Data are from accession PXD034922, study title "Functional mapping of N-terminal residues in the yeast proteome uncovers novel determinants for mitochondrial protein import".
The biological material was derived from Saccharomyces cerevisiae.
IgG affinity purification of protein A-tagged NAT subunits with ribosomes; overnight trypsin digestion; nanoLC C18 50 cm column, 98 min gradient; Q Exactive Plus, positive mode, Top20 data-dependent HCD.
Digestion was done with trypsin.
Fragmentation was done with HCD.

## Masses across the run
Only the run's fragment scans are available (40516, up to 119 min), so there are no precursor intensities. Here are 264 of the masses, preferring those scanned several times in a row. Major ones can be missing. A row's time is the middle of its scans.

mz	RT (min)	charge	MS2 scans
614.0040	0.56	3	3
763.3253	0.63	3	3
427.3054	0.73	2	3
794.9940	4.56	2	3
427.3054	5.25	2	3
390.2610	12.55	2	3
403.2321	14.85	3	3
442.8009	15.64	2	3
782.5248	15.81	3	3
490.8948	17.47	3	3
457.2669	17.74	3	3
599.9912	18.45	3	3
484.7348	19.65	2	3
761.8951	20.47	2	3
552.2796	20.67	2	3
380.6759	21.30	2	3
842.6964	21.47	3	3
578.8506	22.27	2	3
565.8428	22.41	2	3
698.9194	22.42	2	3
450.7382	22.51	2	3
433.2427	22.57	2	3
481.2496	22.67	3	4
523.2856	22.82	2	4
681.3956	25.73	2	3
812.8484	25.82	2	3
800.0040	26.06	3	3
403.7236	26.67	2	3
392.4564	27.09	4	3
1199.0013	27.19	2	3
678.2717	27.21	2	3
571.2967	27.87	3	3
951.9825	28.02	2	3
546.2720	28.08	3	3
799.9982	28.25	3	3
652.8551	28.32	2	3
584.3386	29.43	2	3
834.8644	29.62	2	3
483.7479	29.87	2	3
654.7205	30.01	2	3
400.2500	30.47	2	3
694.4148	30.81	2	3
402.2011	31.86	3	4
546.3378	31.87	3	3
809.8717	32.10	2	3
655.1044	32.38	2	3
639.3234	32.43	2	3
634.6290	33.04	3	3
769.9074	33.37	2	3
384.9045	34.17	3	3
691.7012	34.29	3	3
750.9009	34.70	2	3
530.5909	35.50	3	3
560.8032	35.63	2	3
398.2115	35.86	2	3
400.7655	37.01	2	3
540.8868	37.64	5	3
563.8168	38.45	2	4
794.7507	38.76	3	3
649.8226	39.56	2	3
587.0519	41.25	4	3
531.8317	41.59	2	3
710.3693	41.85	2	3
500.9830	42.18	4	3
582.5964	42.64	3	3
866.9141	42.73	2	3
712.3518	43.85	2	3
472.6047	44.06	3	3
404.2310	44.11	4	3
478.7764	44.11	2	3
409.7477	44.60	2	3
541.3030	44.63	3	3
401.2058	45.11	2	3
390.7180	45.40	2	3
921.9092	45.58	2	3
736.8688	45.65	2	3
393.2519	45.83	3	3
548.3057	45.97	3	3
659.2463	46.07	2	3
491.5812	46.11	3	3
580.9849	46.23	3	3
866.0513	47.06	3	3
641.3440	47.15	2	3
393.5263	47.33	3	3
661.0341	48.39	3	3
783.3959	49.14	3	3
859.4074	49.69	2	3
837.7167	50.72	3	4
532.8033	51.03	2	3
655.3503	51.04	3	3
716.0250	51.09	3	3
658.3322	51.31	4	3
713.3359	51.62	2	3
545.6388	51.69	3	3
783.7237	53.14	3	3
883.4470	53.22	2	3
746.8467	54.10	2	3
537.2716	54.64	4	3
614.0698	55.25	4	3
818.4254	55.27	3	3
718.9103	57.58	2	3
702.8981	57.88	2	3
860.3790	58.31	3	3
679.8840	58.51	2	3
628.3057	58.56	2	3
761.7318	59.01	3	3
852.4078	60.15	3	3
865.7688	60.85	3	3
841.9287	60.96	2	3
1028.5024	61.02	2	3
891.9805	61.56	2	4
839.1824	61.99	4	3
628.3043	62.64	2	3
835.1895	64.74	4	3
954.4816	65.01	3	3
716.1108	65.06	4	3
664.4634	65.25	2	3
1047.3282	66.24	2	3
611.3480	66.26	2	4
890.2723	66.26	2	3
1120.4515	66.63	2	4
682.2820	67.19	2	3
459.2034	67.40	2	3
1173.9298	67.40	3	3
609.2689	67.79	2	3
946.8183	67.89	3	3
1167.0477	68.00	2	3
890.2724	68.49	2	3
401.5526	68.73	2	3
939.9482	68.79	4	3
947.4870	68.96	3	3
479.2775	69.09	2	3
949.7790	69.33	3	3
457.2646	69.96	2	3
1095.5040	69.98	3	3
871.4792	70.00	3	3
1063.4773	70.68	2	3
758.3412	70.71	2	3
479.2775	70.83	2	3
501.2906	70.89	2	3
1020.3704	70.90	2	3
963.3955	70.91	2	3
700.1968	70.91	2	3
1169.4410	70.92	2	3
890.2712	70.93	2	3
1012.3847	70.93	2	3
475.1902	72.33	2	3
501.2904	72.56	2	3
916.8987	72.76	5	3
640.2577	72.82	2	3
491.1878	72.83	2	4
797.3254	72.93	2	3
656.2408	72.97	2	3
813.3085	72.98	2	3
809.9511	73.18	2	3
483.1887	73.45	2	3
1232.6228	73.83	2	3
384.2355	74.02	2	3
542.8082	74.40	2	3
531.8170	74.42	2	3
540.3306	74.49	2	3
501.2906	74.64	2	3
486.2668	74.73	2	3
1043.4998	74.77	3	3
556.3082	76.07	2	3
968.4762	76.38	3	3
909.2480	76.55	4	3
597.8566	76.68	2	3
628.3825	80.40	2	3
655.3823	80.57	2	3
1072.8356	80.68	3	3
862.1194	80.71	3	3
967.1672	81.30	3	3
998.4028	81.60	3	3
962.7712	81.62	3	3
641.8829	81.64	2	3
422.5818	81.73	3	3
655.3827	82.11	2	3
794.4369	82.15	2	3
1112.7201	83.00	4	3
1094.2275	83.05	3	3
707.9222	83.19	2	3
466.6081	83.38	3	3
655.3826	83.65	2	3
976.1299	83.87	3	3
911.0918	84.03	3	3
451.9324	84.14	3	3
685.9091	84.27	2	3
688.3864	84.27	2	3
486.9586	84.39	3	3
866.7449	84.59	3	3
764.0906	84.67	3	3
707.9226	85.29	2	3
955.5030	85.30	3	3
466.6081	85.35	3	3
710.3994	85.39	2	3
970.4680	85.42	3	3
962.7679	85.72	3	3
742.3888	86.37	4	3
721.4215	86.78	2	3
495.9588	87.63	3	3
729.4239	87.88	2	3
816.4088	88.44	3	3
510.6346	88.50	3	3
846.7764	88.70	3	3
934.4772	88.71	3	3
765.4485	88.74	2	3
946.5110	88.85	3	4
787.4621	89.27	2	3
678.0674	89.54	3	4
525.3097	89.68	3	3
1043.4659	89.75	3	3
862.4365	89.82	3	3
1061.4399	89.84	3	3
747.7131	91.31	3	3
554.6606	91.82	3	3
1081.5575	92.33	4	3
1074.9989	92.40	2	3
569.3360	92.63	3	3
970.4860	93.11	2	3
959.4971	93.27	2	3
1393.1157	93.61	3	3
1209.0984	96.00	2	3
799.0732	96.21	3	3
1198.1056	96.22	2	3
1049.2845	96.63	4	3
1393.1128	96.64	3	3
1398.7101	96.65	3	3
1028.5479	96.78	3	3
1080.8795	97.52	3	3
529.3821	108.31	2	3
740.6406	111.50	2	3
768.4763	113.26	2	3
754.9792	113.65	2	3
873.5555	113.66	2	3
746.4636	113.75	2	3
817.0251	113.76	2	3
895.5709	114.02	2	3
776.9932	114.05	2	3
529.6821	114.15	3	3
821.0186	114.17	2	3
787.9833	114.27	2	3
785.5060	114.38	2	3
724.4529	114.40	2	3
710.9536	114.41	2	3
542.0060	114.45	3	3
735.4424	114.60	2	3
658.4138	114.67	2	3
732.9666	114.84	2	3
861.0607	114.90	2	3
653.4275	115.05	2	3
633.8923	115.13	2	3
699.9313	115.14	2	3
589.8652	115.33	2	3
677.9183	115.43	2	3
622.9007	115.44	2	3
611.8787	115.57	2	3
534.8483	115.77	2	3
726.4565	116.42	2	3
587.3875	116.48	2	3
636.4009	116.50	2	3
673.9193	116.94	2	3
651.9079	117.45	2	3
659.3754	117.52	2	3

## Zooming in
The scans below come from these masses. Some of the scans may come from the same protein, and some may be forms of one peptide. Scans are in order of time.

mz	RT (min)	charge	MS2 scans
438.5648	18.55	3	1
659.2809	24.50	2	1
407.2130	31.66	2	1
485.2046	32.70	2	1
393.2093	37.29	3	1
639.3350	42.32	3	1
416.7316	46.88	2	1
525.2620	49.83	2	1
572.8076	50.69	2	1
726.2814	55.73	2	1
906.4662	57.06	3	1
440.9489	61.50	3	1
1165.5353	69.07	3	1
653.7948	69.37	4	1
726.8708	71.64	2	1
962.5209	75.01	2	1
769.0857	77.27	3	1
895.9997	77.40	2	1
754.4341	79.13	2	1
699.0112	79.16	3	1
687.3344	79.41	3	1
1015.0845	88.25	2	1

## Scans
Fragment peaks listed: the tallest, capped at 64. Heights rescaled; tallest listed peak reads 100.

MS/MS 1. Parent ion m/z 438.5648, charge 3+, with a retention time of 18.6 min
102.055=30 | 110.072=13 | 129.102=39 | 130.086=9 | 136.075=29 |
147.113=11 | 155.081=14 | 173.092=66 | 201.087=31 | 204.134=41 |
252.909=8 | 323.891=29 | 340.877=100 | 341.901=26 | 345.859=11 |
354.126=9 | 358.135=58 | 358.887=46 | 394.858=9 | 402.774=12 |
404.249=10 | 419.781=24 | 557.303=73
ID: AENLRNPDSLGK
ID confidence: fairly high
Source protein: Tricalbin-2 (TCB2, P48231)
Peak identities: 147.113 is y1, 204.134 is y2, 404.249 is y4, 557.303 is y10^2, 201.087 is b2, 129.102 is y1-H2O, 130.086 is y1-NH3, 173.092 is a2, 102.055 is imm. E

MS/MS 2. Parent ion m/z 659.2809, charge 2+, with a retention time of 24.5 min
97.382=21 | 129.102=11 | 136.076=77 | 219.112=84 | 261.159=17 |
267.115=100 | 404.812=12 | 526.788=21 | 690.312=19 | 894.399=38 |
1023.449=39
ID: YMEGFSNNNNK
ID confidence: fairly high
Source protein: Serine/threonine-protein kinase KSP1 (KSP1, P38691)
Peak identities: 261.159 is y2, 690.312 is y6, 894.399 is y8, 1023.449 is y9, 129.102 is y1-H2O, 267.115 is a2, 136.076 is imm. Y

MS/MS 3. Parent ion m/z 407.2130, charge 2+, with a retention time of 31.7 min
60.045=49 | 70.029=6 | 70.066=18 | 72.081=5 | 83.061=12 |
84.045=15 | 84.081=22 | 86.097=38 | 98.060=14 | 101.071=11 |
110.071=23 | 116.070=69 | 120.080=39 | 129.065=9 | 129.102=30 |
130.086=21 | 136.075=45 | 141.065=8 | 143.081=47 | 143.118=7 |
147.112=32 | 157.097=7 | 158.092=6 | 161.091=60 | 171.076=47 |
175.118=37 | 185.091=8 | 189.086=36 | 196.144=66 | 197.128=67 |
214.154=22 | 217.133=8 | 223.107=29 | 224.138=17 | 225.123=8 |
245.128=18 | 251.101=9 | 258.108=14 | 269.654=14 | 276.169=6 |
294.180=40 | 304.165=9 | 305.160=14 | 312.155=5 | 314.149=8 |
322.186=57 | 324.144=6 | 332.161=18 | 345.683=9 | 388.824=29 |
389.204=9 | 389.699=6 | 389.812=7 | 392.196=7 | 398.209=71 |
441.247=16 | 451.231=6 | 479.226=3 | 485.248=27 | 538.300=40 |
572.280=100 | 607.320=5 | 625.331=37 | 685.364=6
ID: STSPFFK
ID confidence: fairly high
Source protein: Tricalbin-2 (TCB2, P48231)
Peak identities: 147.112 is y1, 294.180 is y2, 441.247 is y3, 538.300 is y4, 269.654 is y4^2, 625.331 is y5, 189.086 is b2, 129.102 is y1-H2O, 130.086 is y1-NH3, 276.169 is y2-H2O, 607.320 is y5-H2O, 304.165 is y5-H2O^2, 171.076 is b2-H2O, 258.108 is b3-H2O, 60.045 is a1, 161.091 is a2, 314.149 is int(SPF-H2O), 332.161 is int(SPF), 392.196 is int(PFF), 479.226 is int(SPFF), 70.066 is imm. P, 84.081 is imm. K-NH3, 120.080 is imm. F

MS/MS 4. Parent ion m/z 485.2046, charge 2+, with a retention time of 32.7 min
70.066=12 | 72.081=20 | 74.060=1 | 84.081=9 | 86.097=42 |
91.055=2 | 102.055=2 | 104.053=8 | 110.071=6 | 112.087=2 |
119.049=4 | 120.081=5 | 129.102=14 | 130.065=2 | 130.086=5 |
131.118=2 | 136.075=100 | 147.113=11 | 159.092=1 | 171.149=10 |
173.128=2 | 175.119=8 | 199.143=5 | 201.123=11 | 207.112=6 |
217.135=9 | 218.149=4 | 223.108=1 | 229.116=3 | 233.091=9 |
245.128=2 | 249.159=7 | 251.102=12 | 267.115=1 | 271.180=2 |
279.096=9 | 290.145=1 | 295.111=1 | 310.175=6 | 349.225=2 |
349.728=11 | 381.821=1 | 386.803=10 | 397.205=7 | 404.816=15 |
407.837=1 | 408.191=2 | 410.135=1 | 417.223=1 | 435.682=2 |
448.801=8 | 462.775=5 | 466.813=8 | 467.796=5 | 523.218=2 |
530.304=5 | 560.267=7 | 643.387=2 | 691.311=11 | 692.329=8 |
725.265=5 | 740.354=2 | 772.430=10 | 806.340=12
ID: YDMYSYK
ID confidence: high
Source protein: Tricalbin-2 (TCB2, P48231)
Peak identities: 147.113 is y1, 310.175 is y2, 397.205 is y3, 560.267 is y4, 691.311 is y5, 806.340 is y6, 279.096 is b2, 410.135 is b3, 129.102 is y1-H2O, 130.086 is y1-NH3, 251.102 is a2, 84.081 is imm. K-NH3, 104.053 is imm. M, 136.075 is imm. Y

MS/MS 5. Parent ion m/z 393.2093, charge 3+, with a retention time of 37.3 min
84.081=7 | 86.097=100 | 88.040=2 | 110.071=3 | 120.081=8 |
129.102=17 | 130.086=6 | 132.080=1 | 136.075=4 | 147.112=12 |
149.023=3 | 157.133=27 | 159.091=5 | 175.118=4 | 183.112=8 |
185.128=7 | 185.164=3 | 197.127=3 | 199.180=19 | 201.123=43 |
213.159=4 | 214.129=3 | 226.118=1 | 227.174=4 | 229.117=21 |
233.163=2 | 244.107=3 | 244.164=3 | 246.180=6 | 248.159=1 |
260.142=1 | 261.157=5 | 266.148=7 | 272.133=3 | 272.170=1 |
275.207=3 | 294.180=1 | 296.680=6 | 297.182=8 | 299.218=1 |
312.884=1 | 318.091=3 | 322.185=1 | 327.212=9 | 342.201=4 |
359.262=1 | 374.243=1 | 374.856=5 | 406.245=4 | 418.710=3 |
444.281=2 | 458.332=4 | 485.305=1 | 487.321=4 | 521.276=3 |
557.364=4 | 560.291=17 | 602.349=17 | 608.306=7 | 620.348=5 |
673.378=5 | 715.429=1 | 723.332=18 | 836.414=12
ID: LDLLDSDMKK
ID confidence: high
Source protein: Antiviral protein SKI8 (SKI8, Q02793)
Peak identities: 147.112 is y1, 275.207 is y2, 406.245 is y3, 521.276 is y4, 608.306 is y5, 723.332 is y6, 836.414 is y7, 418.710 is y7^2, 229.117 is b2, 342.201 is b3, 129.102 is y1-H2O, 130.086 is y1-NH3, 201.123 is a2, 199.180 is int(LL-CO), 227.174 is int(LL), 260.142 is int(MK), 318.091 is int(DSD), 84.081 is imm. K-NH3, 86.097 is imm. L/I, 88.040 is imm. D

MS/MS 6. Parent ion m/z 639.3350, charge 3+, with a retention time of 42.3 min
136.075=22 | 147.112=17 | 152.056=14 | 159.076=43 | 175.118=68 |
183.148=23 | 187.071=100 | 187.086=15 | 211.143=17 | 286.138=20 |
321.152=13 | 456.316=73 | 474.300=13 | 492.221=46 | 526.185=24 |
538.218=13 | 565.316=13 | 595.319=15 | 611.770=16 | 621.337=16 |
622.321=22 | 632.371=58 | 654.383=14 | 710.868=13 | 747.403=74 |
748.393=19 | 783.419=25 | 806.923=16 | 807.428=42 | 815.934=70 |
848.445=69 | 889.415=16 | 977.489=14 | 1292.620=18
ID: DAVPIKSEVETN[Deamidated]GTSIVR
ID confidence: high
Source protein: Tricalbin-2 (TCB2, P48231)
Peak identities: 175.118 is y1, 474.300 is y4, 632.371 is y6, 747.403 is y7, 848.445 is y8, 977.489 is y9, 1292.620 is y12, 710.868 is y13^2, 815.934 is y15^2, 187.071 is b2, 286.138 is b3, 806.923 is y15-H2O^2, 807.428 is y15-NH3^2, 159.076 is a2, 183.148 is int(PI-CO), 211.143 is int(PI), 654.383 is int(PIKSEV)

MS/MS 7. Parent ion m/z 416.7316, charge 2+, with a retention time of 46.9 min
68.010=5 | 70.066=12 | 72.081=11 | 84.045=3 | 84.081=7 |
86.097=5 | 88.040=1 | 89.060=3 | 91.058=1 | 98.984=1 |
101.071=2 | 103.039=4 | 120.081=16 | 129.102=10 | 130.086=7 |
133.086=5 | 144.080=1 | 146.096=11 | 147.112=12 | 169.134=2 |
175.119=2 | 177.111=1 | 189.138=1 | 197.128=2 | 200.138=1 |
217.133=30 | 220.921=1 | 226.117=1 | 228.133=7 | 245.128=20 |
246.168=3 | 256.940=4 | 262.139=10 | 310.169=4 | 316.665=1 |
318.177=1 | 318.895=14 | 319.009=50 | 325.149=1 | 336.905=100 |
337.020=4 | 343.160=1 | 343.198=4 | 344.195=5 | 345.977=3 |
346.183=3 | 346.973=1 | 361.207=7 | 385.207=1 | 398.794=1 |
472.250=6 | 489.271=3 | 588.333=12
ID: [Delta:H(2)C(2)]-FAVQVDK
ID confidence: fairly high
Source protein: Large ribosomal subunit protein uL24B (RPL26B, P53221) (or a close relative)
Peak identities: 147.112 is y1, 262.139 is y2, 361.207 is y3, 588.333 is y5, 245.128 is b2, 344.195 is b3, 472.250 is b4, 129.102 is y1-H2O, 130.086 is y1-NH3, 343.198 is y3-H2O, 146.096 is a1, 217.133 is a2, 343.160 is int(QVD), 72.081 is imm. V, 84.045 is imm. Q-NH3, 84.081 is imm. K-NH3, 88.040 is imm. D, 101.071 is imm. Q, 120.081 is imm. F

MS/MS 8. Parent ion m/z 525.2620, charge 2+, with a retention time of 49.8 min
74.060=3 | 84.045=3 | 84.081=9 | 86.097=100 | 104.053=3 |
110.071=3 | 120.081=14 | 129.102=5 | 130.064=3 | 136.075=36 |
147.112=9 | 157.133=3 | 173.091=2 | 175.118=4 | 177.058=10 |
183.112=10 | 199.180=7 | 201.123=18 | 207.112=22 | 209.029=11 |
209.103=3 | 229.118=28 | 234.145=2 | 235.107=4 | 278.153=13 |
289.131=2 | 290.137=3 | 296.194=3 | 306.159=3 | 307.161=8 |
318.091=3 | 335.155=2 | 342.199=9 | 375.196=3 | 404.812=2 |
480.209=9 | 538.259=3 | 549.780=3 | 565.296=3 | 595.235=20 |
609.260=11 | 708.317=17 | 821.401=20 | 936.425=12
Compared with scan 5, the neutral mass is about 128.10 Da lighter. Recurring here: that scan's b2, b3 and y1. Shifted by that mass: that scan's y3 to 278.153 (y2 here), y5 to 480.209 (y4 here), y6 to 595.235 (y5 here), y7 to 708.317 (y6 here).
ID: LDLLDSDMK
ID confidence: high
Source protein: Antiviral protein SKI8 (SKI8, Q02793)
Peak identities: 147.112 is y1, 278.153 is y2, 480.209 is y4, 595.235 is y5, 708.317 is y6, 821.401 is y7, 936.425 is y8, 229.118 is b2, 342.199 is b3, 129.102 is y1-H2O, 201.123 is a2, 318.091 is int(DSD), 84.081 is imm. K-NH3, 86.097 is imm. L/I, 104.053 is imm. M

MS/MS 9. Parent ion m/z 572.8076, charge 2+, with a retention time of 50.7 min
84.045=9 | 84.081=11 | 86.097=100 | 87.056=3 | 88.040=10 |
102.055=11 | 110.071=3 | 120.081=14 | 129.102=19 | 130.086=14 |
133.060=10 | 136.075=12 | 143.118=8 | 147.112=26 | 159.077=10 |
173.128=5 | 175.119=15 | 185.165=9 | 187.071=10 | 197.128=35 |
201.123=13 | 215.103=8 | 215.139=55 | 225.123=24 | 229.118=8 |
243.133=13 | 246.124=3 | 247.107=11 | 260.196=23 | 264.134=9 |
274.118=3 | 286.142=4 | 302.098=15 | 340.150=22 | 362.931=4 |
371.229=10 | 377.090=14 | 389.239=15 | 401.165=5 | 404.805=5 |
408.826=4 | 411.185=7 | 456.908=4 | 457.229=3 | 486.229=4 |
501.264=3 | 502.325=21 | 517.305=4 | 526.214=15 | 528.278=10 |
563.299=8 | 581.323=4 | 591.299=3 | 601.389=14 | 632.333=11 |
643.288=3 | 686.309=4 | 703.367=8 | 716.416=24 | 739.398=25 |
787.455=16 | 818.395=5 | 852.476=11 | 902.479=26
ID: ELDADVIEIK
ID confidence: high
Source protein: Protein CASP (COY1, P34237)
Peak identities: 147.112 is y1, 260.196 is y2, 389.239 is y3, 502.325 is y4, 601.389 is y5, 716.416 is y6, 787.455 is y7, 902.479 is y8, 243.133 is b2, 643.288 is b6, 129.102 is y1-H2O, 130.086 is y1-NH3, 371.229 is y3-H2O, 225.123 is b2-H2O, 340.150 is b3-H2O, 411.185 is b4-H2O, 526.214 is b5-H2O, 102.055 is a1, 215.139 is a2, 159.077 is int(DA-CO), 187.071 is int(DA), 201.123 is int(LD-CO), 215.103 is int(DV), 229.118 is int(LD), 302.098 is int(DAD), 401.165 is int(DADV), 457.229 is int(DVIE), 84.045 is imm. E-H2O, 84.081 is imm. K-NH3, 86.097 is imm. L/I, 88.040 is imm. D

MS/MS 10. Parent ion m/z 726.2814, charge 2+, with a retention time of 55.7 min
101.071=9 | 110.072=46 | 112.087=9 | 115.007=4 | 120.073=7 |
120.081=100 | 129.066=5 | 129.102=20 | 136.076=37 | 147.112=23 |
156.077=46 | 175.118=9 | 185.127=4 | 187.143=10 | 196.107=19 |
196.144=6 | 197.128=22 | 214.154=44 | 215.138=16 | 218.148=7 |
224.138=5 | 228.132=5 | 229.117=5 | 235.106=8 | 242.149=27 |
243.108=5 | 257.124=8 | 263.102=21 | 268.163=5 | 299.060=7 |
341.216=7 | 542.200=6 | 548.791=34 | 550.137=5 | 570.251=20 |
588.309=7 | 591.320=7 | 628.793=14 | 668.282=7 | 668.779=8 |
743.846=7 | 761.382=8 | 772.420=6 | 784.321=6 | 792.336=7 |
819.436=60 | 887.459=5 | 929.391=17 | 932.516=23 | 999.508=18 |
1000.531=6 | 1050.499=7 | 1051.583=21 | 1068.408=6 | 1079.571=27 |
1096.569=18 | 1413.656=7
ID: unknown

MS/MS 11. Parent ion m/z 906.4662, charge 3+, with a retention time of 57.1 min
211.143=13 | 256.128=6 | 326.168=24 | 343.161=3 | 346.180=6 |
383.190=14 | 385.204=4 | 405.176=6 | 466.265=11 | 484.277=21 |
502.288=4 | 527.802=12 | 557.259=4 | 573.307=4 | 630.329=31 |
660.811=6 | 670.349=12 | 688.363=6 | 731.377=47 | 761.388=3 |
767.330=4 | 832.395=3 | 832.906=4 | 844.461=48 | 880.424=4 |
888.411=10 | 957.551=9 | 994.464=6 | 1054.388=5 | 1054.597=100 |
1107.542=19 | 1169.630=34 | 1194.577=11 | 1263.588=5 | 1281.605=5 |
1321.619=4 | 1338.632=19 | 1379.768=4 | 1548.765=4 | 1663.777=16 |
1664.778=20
ID: SPASSEAHLNLSSGPIDPILTGNIGNR
ID confidence: high
Source protein: Serine/threonine-protein kinase KSP1 (KSP1, P38691)
Peak identities: 346.180 is y3, 573.307 is y5, 630.329 is y6, 731.377 is y7, 844.461 is y8, 957.551 is y9, 1054.597 is y10, 527.802 is y10^2, 1169.630 is y11, 1379.768 is y13, 256.128 is b3, 343.161 is b4, 767.330 is b8, 880.424 is b9, 994.464 is b10, 1107.542 is b11, 1194.577 is b12, 1281.605 is b13, 1338.632 is b14, 1548.765 is b16, 1663.777 is b17, 832.395 is b17^2, 1263.588 is b13-H2O, 1321.619 is b14-NH3, 660.811 is b14-H2O^2, 211.143 is int(PI), 326.168 is int(PID), 383.190 is int(GPID), 1664.778 is b17 13C

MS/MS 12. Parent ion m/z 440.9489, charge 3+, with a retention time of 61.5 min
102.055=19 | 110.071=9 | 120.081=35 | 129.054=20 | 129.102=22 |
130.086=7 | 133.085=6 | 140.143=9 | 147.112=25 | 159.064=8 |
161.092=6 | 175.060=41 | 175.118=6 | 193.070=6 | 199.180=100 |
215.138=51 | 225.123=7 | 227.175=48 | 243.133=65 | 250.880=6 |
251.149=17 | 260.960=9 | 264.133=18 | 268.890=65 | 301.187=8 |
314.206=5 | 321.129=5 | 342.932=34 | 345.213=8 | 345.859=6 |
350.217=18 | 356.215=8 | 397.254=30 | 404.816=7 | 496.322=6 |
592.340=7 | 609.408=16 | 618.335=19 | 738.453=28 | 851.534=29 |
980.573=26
ID: ILLELELVHLK picked at isotope +1
ID confidence: high
Source protein: BEM1-interacting protein 2 (BOI2, P39969)
Peak identities: 147.112 is y1, 397.254 is y3, 496.322 is y4, 609.408 is y5, 738.453 is y6, 851.534 is y7, 980.573 is y8, 227.175 is b2, 129.102 is y1-H2O, 130.086 is y1-NH3, 199.180 is a2, 350.217 is int(LVH), 356.215 is int(LLE), 102.055 is imm. E, 110.071 is imm. H

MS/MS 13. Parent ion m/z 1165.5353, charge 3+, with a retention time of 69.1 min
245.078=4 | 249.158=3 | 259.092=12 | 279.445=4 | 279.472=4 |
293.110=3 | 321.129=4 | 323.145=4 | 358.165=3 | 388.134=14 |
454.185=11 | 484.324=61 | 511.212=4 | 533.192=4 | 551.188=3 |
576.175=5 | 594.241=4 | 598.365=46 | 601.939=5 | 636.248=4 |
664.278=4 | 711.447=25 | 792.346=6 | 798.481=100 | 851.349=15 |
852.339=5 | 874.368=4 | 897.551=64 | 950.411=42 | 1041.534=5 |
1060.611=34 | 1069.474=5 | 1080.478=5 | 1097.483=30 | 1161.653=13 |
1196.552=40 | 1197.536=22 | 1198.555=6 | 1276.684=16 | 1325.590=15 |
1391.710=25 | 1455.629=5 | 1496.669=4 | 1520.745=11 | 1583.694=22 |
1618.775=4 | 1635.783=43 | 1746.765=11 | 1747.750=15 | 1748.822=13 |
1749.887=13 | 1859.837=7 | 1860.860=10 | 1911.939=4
ID: AHNMGPNEVFVEEEYIDEDDTYVSLNPIVR
ID confidence: high
Source protein: PMA1 stabilization in the Golgi protein 1 (PSG1, P36081)
Peak identities: 484.324 is y4, 598.365 is y5, 711.447 is y6, 798.481 is y7, 897.551 is y8, 1060.611 is y9, 1161.653 is y10, 1276.684 is y11, 1391.710 is y12, 1520.745 is y13, 1635.783 is y14, 1911.939 is y16, 323.145 is b3, 454.185 is b4, 511.212 is b5, 851.349 is b8, 950.411 is b9, 1097.483 is b10, 1196.552 is b11, 1325.590 is b12, 1583.694 is b14, 792.346 is b14^2, 1746.765 is b15, 1859.837 is b16, 1618.775 is y14-NH3, 245.078 is int(DE), 259.092 is int(EE), 293.110 is int(EY), 388.134 is int(EEE)

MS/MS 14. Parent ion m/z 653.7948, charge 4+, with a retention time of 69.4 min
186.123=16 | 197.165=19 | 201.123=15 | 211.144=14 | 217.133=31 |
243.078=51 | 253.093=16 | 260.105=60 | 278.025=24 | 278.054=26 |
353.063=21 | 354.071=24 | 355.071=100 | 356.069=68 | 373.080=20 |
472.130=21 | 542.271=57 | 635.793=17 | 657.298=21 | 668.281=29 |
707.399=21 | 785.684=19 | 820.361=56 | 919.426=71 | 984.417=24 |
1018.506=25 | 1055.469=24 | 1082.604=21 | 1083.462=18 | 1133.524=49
ID: MQPFDSGHDDLVHDVVYDFYGR
ID confidence: fairly high
Source protein: Nucleoporin SEH1 (SEH1, P53011)
Peak identities: 542.271 is y4, 657.298 is y5, 820.361 is y6, 919.426 is y7, 1018.506 is y8, 1133.524 is y9, 635.793 is y10^2, 260.105 is b2, 243.078 is b2-NH3, 253.093 is int(HD)

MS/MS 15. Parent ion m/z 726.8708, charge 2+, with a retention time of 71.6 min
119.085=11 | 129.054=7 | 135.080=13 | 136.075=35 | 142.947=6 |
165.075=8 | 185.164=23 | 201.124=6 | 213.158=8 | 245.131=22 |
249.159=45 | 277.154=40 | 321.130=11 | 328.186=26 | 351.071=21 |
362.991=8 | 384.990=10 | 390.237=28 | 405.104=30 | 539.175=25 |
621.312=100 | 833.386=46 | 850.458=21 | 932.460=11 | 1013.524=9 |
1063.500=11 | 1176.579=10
ID: YILMVPDPWYR
ID confidence: high
Source protein: 1-phosphatidylinositol 3-phosphate 5-kinase FAB1 (FAB1, P34756)
Peak identities: 621.312 is y4, 833.386 is y6, 932.460 is y7, 1063.500 is y8, 1176.579 is y9, 277.154 is b2, 390.237 is b3, 249.159 is a2, 245.131 is int(LM), 136.075 is imm. Y

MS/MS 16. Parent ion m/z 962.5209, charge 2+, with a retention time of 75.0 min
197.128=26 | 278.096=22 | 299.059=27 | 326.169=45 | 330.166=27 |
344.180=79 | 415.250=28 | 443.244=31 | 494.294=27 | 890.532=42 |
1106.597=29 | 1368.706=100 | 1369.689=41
ID: ITEVIFDSEPVSISFLK
ID confidence: fairly high
Source protein: RHO1 GDP-GTP exchange protein 2 (ROM2, P51862)
Peak identities: 494.294 is y4, 890.532 is y8, 1106.597 is y10, 1368.706 is y12, 344.180 is b3, 443.244 is b4, 197.128 is b2-H2O, 326.169 is b3-H2O, 415.250 is a4, 330.166 is int(TEV)

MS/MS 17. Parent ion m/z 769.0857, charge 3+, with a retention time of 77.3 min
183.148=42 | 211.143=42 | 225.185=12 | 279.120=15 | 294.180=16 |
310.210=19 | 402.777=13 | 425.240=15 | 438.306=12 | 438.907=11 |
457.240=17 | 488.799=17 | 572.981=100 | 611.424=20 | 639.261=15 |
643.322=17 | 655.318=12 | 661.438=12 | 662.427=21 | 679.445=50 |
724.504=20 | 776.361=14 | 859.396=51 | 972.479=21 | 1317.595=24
ID: QLKPLVPLVDETLSEWYFK
ID confidence: fairly high
Source protein: Histone deacetylase HDA1 (HDA1, P53973)
Peak identities: 294.180 is y2, 457.240 is y3, 643.322 is y4, 859.396 is y6, 972.479 is y7, 1317.595 is y10, 679.445 is b6, 661.438 is b6-H2O, 662.427 is b6-NH3, 310.210 is int(PLV), 425.240 is int(PLVD), 438.306 is int(KPLV)

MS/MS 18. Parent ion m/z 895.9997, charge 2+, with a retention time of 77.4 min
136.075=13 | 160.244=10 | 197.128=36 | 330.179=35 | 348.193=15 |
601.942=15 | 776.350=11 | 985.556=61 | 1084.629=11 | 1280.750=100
ID: LSFYPVVPVLSLEEAK
ID confidence: fairly high
Source protein: Tricalbin-2 (TCB2, P48231)
Peak identities: 985.556 is y9, 1084.629 is y10, 1280.750 is y12, 348.193 is b3, 330.179 is b3-H2O, 197.128 is int(PV), 136.075 is imm. Y

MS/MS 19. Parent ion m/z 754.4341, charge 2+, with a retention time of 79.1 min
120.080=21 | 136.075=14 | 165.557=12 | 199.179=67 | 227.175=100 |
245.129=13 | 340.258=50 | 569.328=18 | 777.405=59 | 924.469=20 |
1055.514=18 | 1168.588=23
ID: ILLIMFPLEYQK
ID confidence: fairly high
Source protein: 1-phosphatidylinositol 3-phosphate 5-kinase FAB1 (FAB1, P34756)
Peak identities: 777.405 is y6, 924.469 is y7, 1055.514 is y8, 1168.588 is y9, 227.175 is b2, 340.258 is b3, 199.179 is a2, 245.129 is int(IM), 120.080 is imm. F, 136.075 is imm. Y

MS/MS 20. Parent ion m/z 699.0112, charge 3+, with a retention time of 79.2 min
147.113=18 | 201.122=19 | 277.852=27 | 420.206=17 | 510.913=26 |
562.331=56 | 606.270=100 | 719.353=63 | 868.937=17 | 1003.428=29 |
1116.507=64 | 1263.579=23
ID: [Acetyl]-MNAPDRFELFLLGEGESK
ID confidence: fairly high
Source protein: DNA-directed RNA polymerase II subunit RPB11 (RPB11, P38902)
Peak identities: 147.113 is y1, 420.206 is y4, 606.270 is y6, 719.353 is y7, 868.937 is y15^2, 1003.428 is b8, 1116.507 is b9, 1263.579 is b10

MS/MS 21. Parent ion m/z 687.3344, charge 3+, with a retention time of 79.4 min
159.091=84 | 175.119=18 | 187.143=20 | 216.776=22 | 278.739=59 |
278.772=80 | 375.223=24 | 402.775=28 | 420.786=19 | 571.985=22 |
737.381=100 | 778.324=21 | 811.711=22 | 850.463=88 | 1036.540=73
ID: ITSDYESVEWLNTFLDK
ID confidence: fairly high
Source protein: Tricalbin-2 (TCB2, P48231)
Peak identities: 375.223 is y3, 737.381 is y6, 850.463 is y7, 1036.540 is y8, 778.324 is b7-H2O, 187.143 is a2, 159.091 is imm. W

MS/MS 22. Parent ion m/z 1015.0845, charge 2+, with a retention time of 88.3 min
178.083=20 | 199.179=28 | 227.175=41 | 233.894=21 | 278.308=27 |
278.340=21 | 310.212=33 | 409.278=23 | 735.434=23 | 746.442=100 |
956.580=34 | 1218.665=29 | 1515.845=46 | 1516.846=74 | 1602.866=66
ID: ILTVSPTVDFPIPFLLEK
ID confidence: fairly high
Source protein: 1-phosphatidylinositol 3-phosphate 5-kinase FAB1 (FAB1, P34756)
Peak identities: 746.442 is y6, 956.580 is y8, 1218.665 is y10, 1515.845 is y13, 1602.866 is y14, 227.175 is b2, 310.212 is b3-H2O, 409.278 is b4-H2O, 199.179 is a2, 1516.846 is y13 13C

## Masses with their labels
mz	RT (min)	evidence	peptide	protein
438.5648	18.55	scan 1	AENLRNPDSLGK	TCB2
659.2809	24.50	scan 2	YMEGFSNNNNK	KSP1
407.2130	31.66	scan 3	STSPFFK	TCB2
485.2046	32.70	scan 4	YDMYSYK	TCB2
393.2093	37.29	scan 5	LDLLDSDMKK	SKI8
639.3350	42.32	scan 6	DAVPIKSEVETN[Deamidated]GTSIVR	TCB2
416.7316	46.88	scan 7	[Delta:H(2)C(2)]-FAVQVDK	RPL26B (or a close relative)
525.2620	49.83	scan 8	LDLLDSDMK	SKI8
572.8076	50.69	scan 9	ELDADVIEIK	COY1
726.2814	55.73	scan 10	no label	-
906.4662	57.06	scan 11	SPASSEAHLNLSSGPIDPILTGNIGNR	KSP1
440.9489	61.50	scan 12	ILLELELVHLK picked at isotope +1	BOI2
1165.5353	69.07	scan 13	AHNMGPNEVFVEEEYIDEDDTYVSLNPIVR	PSG1
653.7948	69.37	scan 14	MQPFDSGHDDLVHDVVYDFYGR	SEH1
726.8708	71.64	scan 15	YILMVPDPWYR	FAB1
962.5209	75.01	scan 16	ITEVIFDSEPVSISFLK	ROM2
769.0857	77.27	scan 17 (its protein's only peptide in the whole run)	QLKPLVPLVDETLSEWYFK	HDA1 (rests on one peptide)
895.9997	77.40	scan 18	LSFYPVVPVLSLEEAK	TCB2
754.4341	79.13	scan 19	ILLIMFPLEYQK	FAB1
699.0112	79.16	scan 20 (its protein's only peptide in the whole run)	[Acetyl]-MNAPDRFELFLLGEGESK	RPB11 (rests on one peptide)
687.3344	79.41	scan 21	ITSDYESVEWLNTFLDK	TCB2
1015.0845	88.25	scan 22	ILTVSPTVDFPIPFLLEK	FAB1

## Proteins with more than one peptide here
- Scans 1, 3, 4, 6, 18 and 21: 6 peptides of Tricalbin-2 (TCB2, P48231). These scans cover residues 33-50, 161-177, 659-670, 775-790, 833-839 and 1016-1022 of its 1178 residues.
- Scans 2 and 11: 2 peptides of Serine/threonine-protein kinase KSP1 (KSP1, P38691). These scans cover residues 534-544 and 784-810 of its 1029 residues.
- Scans 5 and 8: 2 peptides of Antiviral protein SKI8 (SKI8, Q02793). These scans cover residues 112-121 of its 397 residues.
- Scans 15, 19 and 22: 3 peptides of 1-phosphatidylinositol 3-phosphate 5-kinase FAB1 (FAB1, P34756). These scans cover residues 885-896, 1091-1108 and 2265-2275 of its 2278 residues.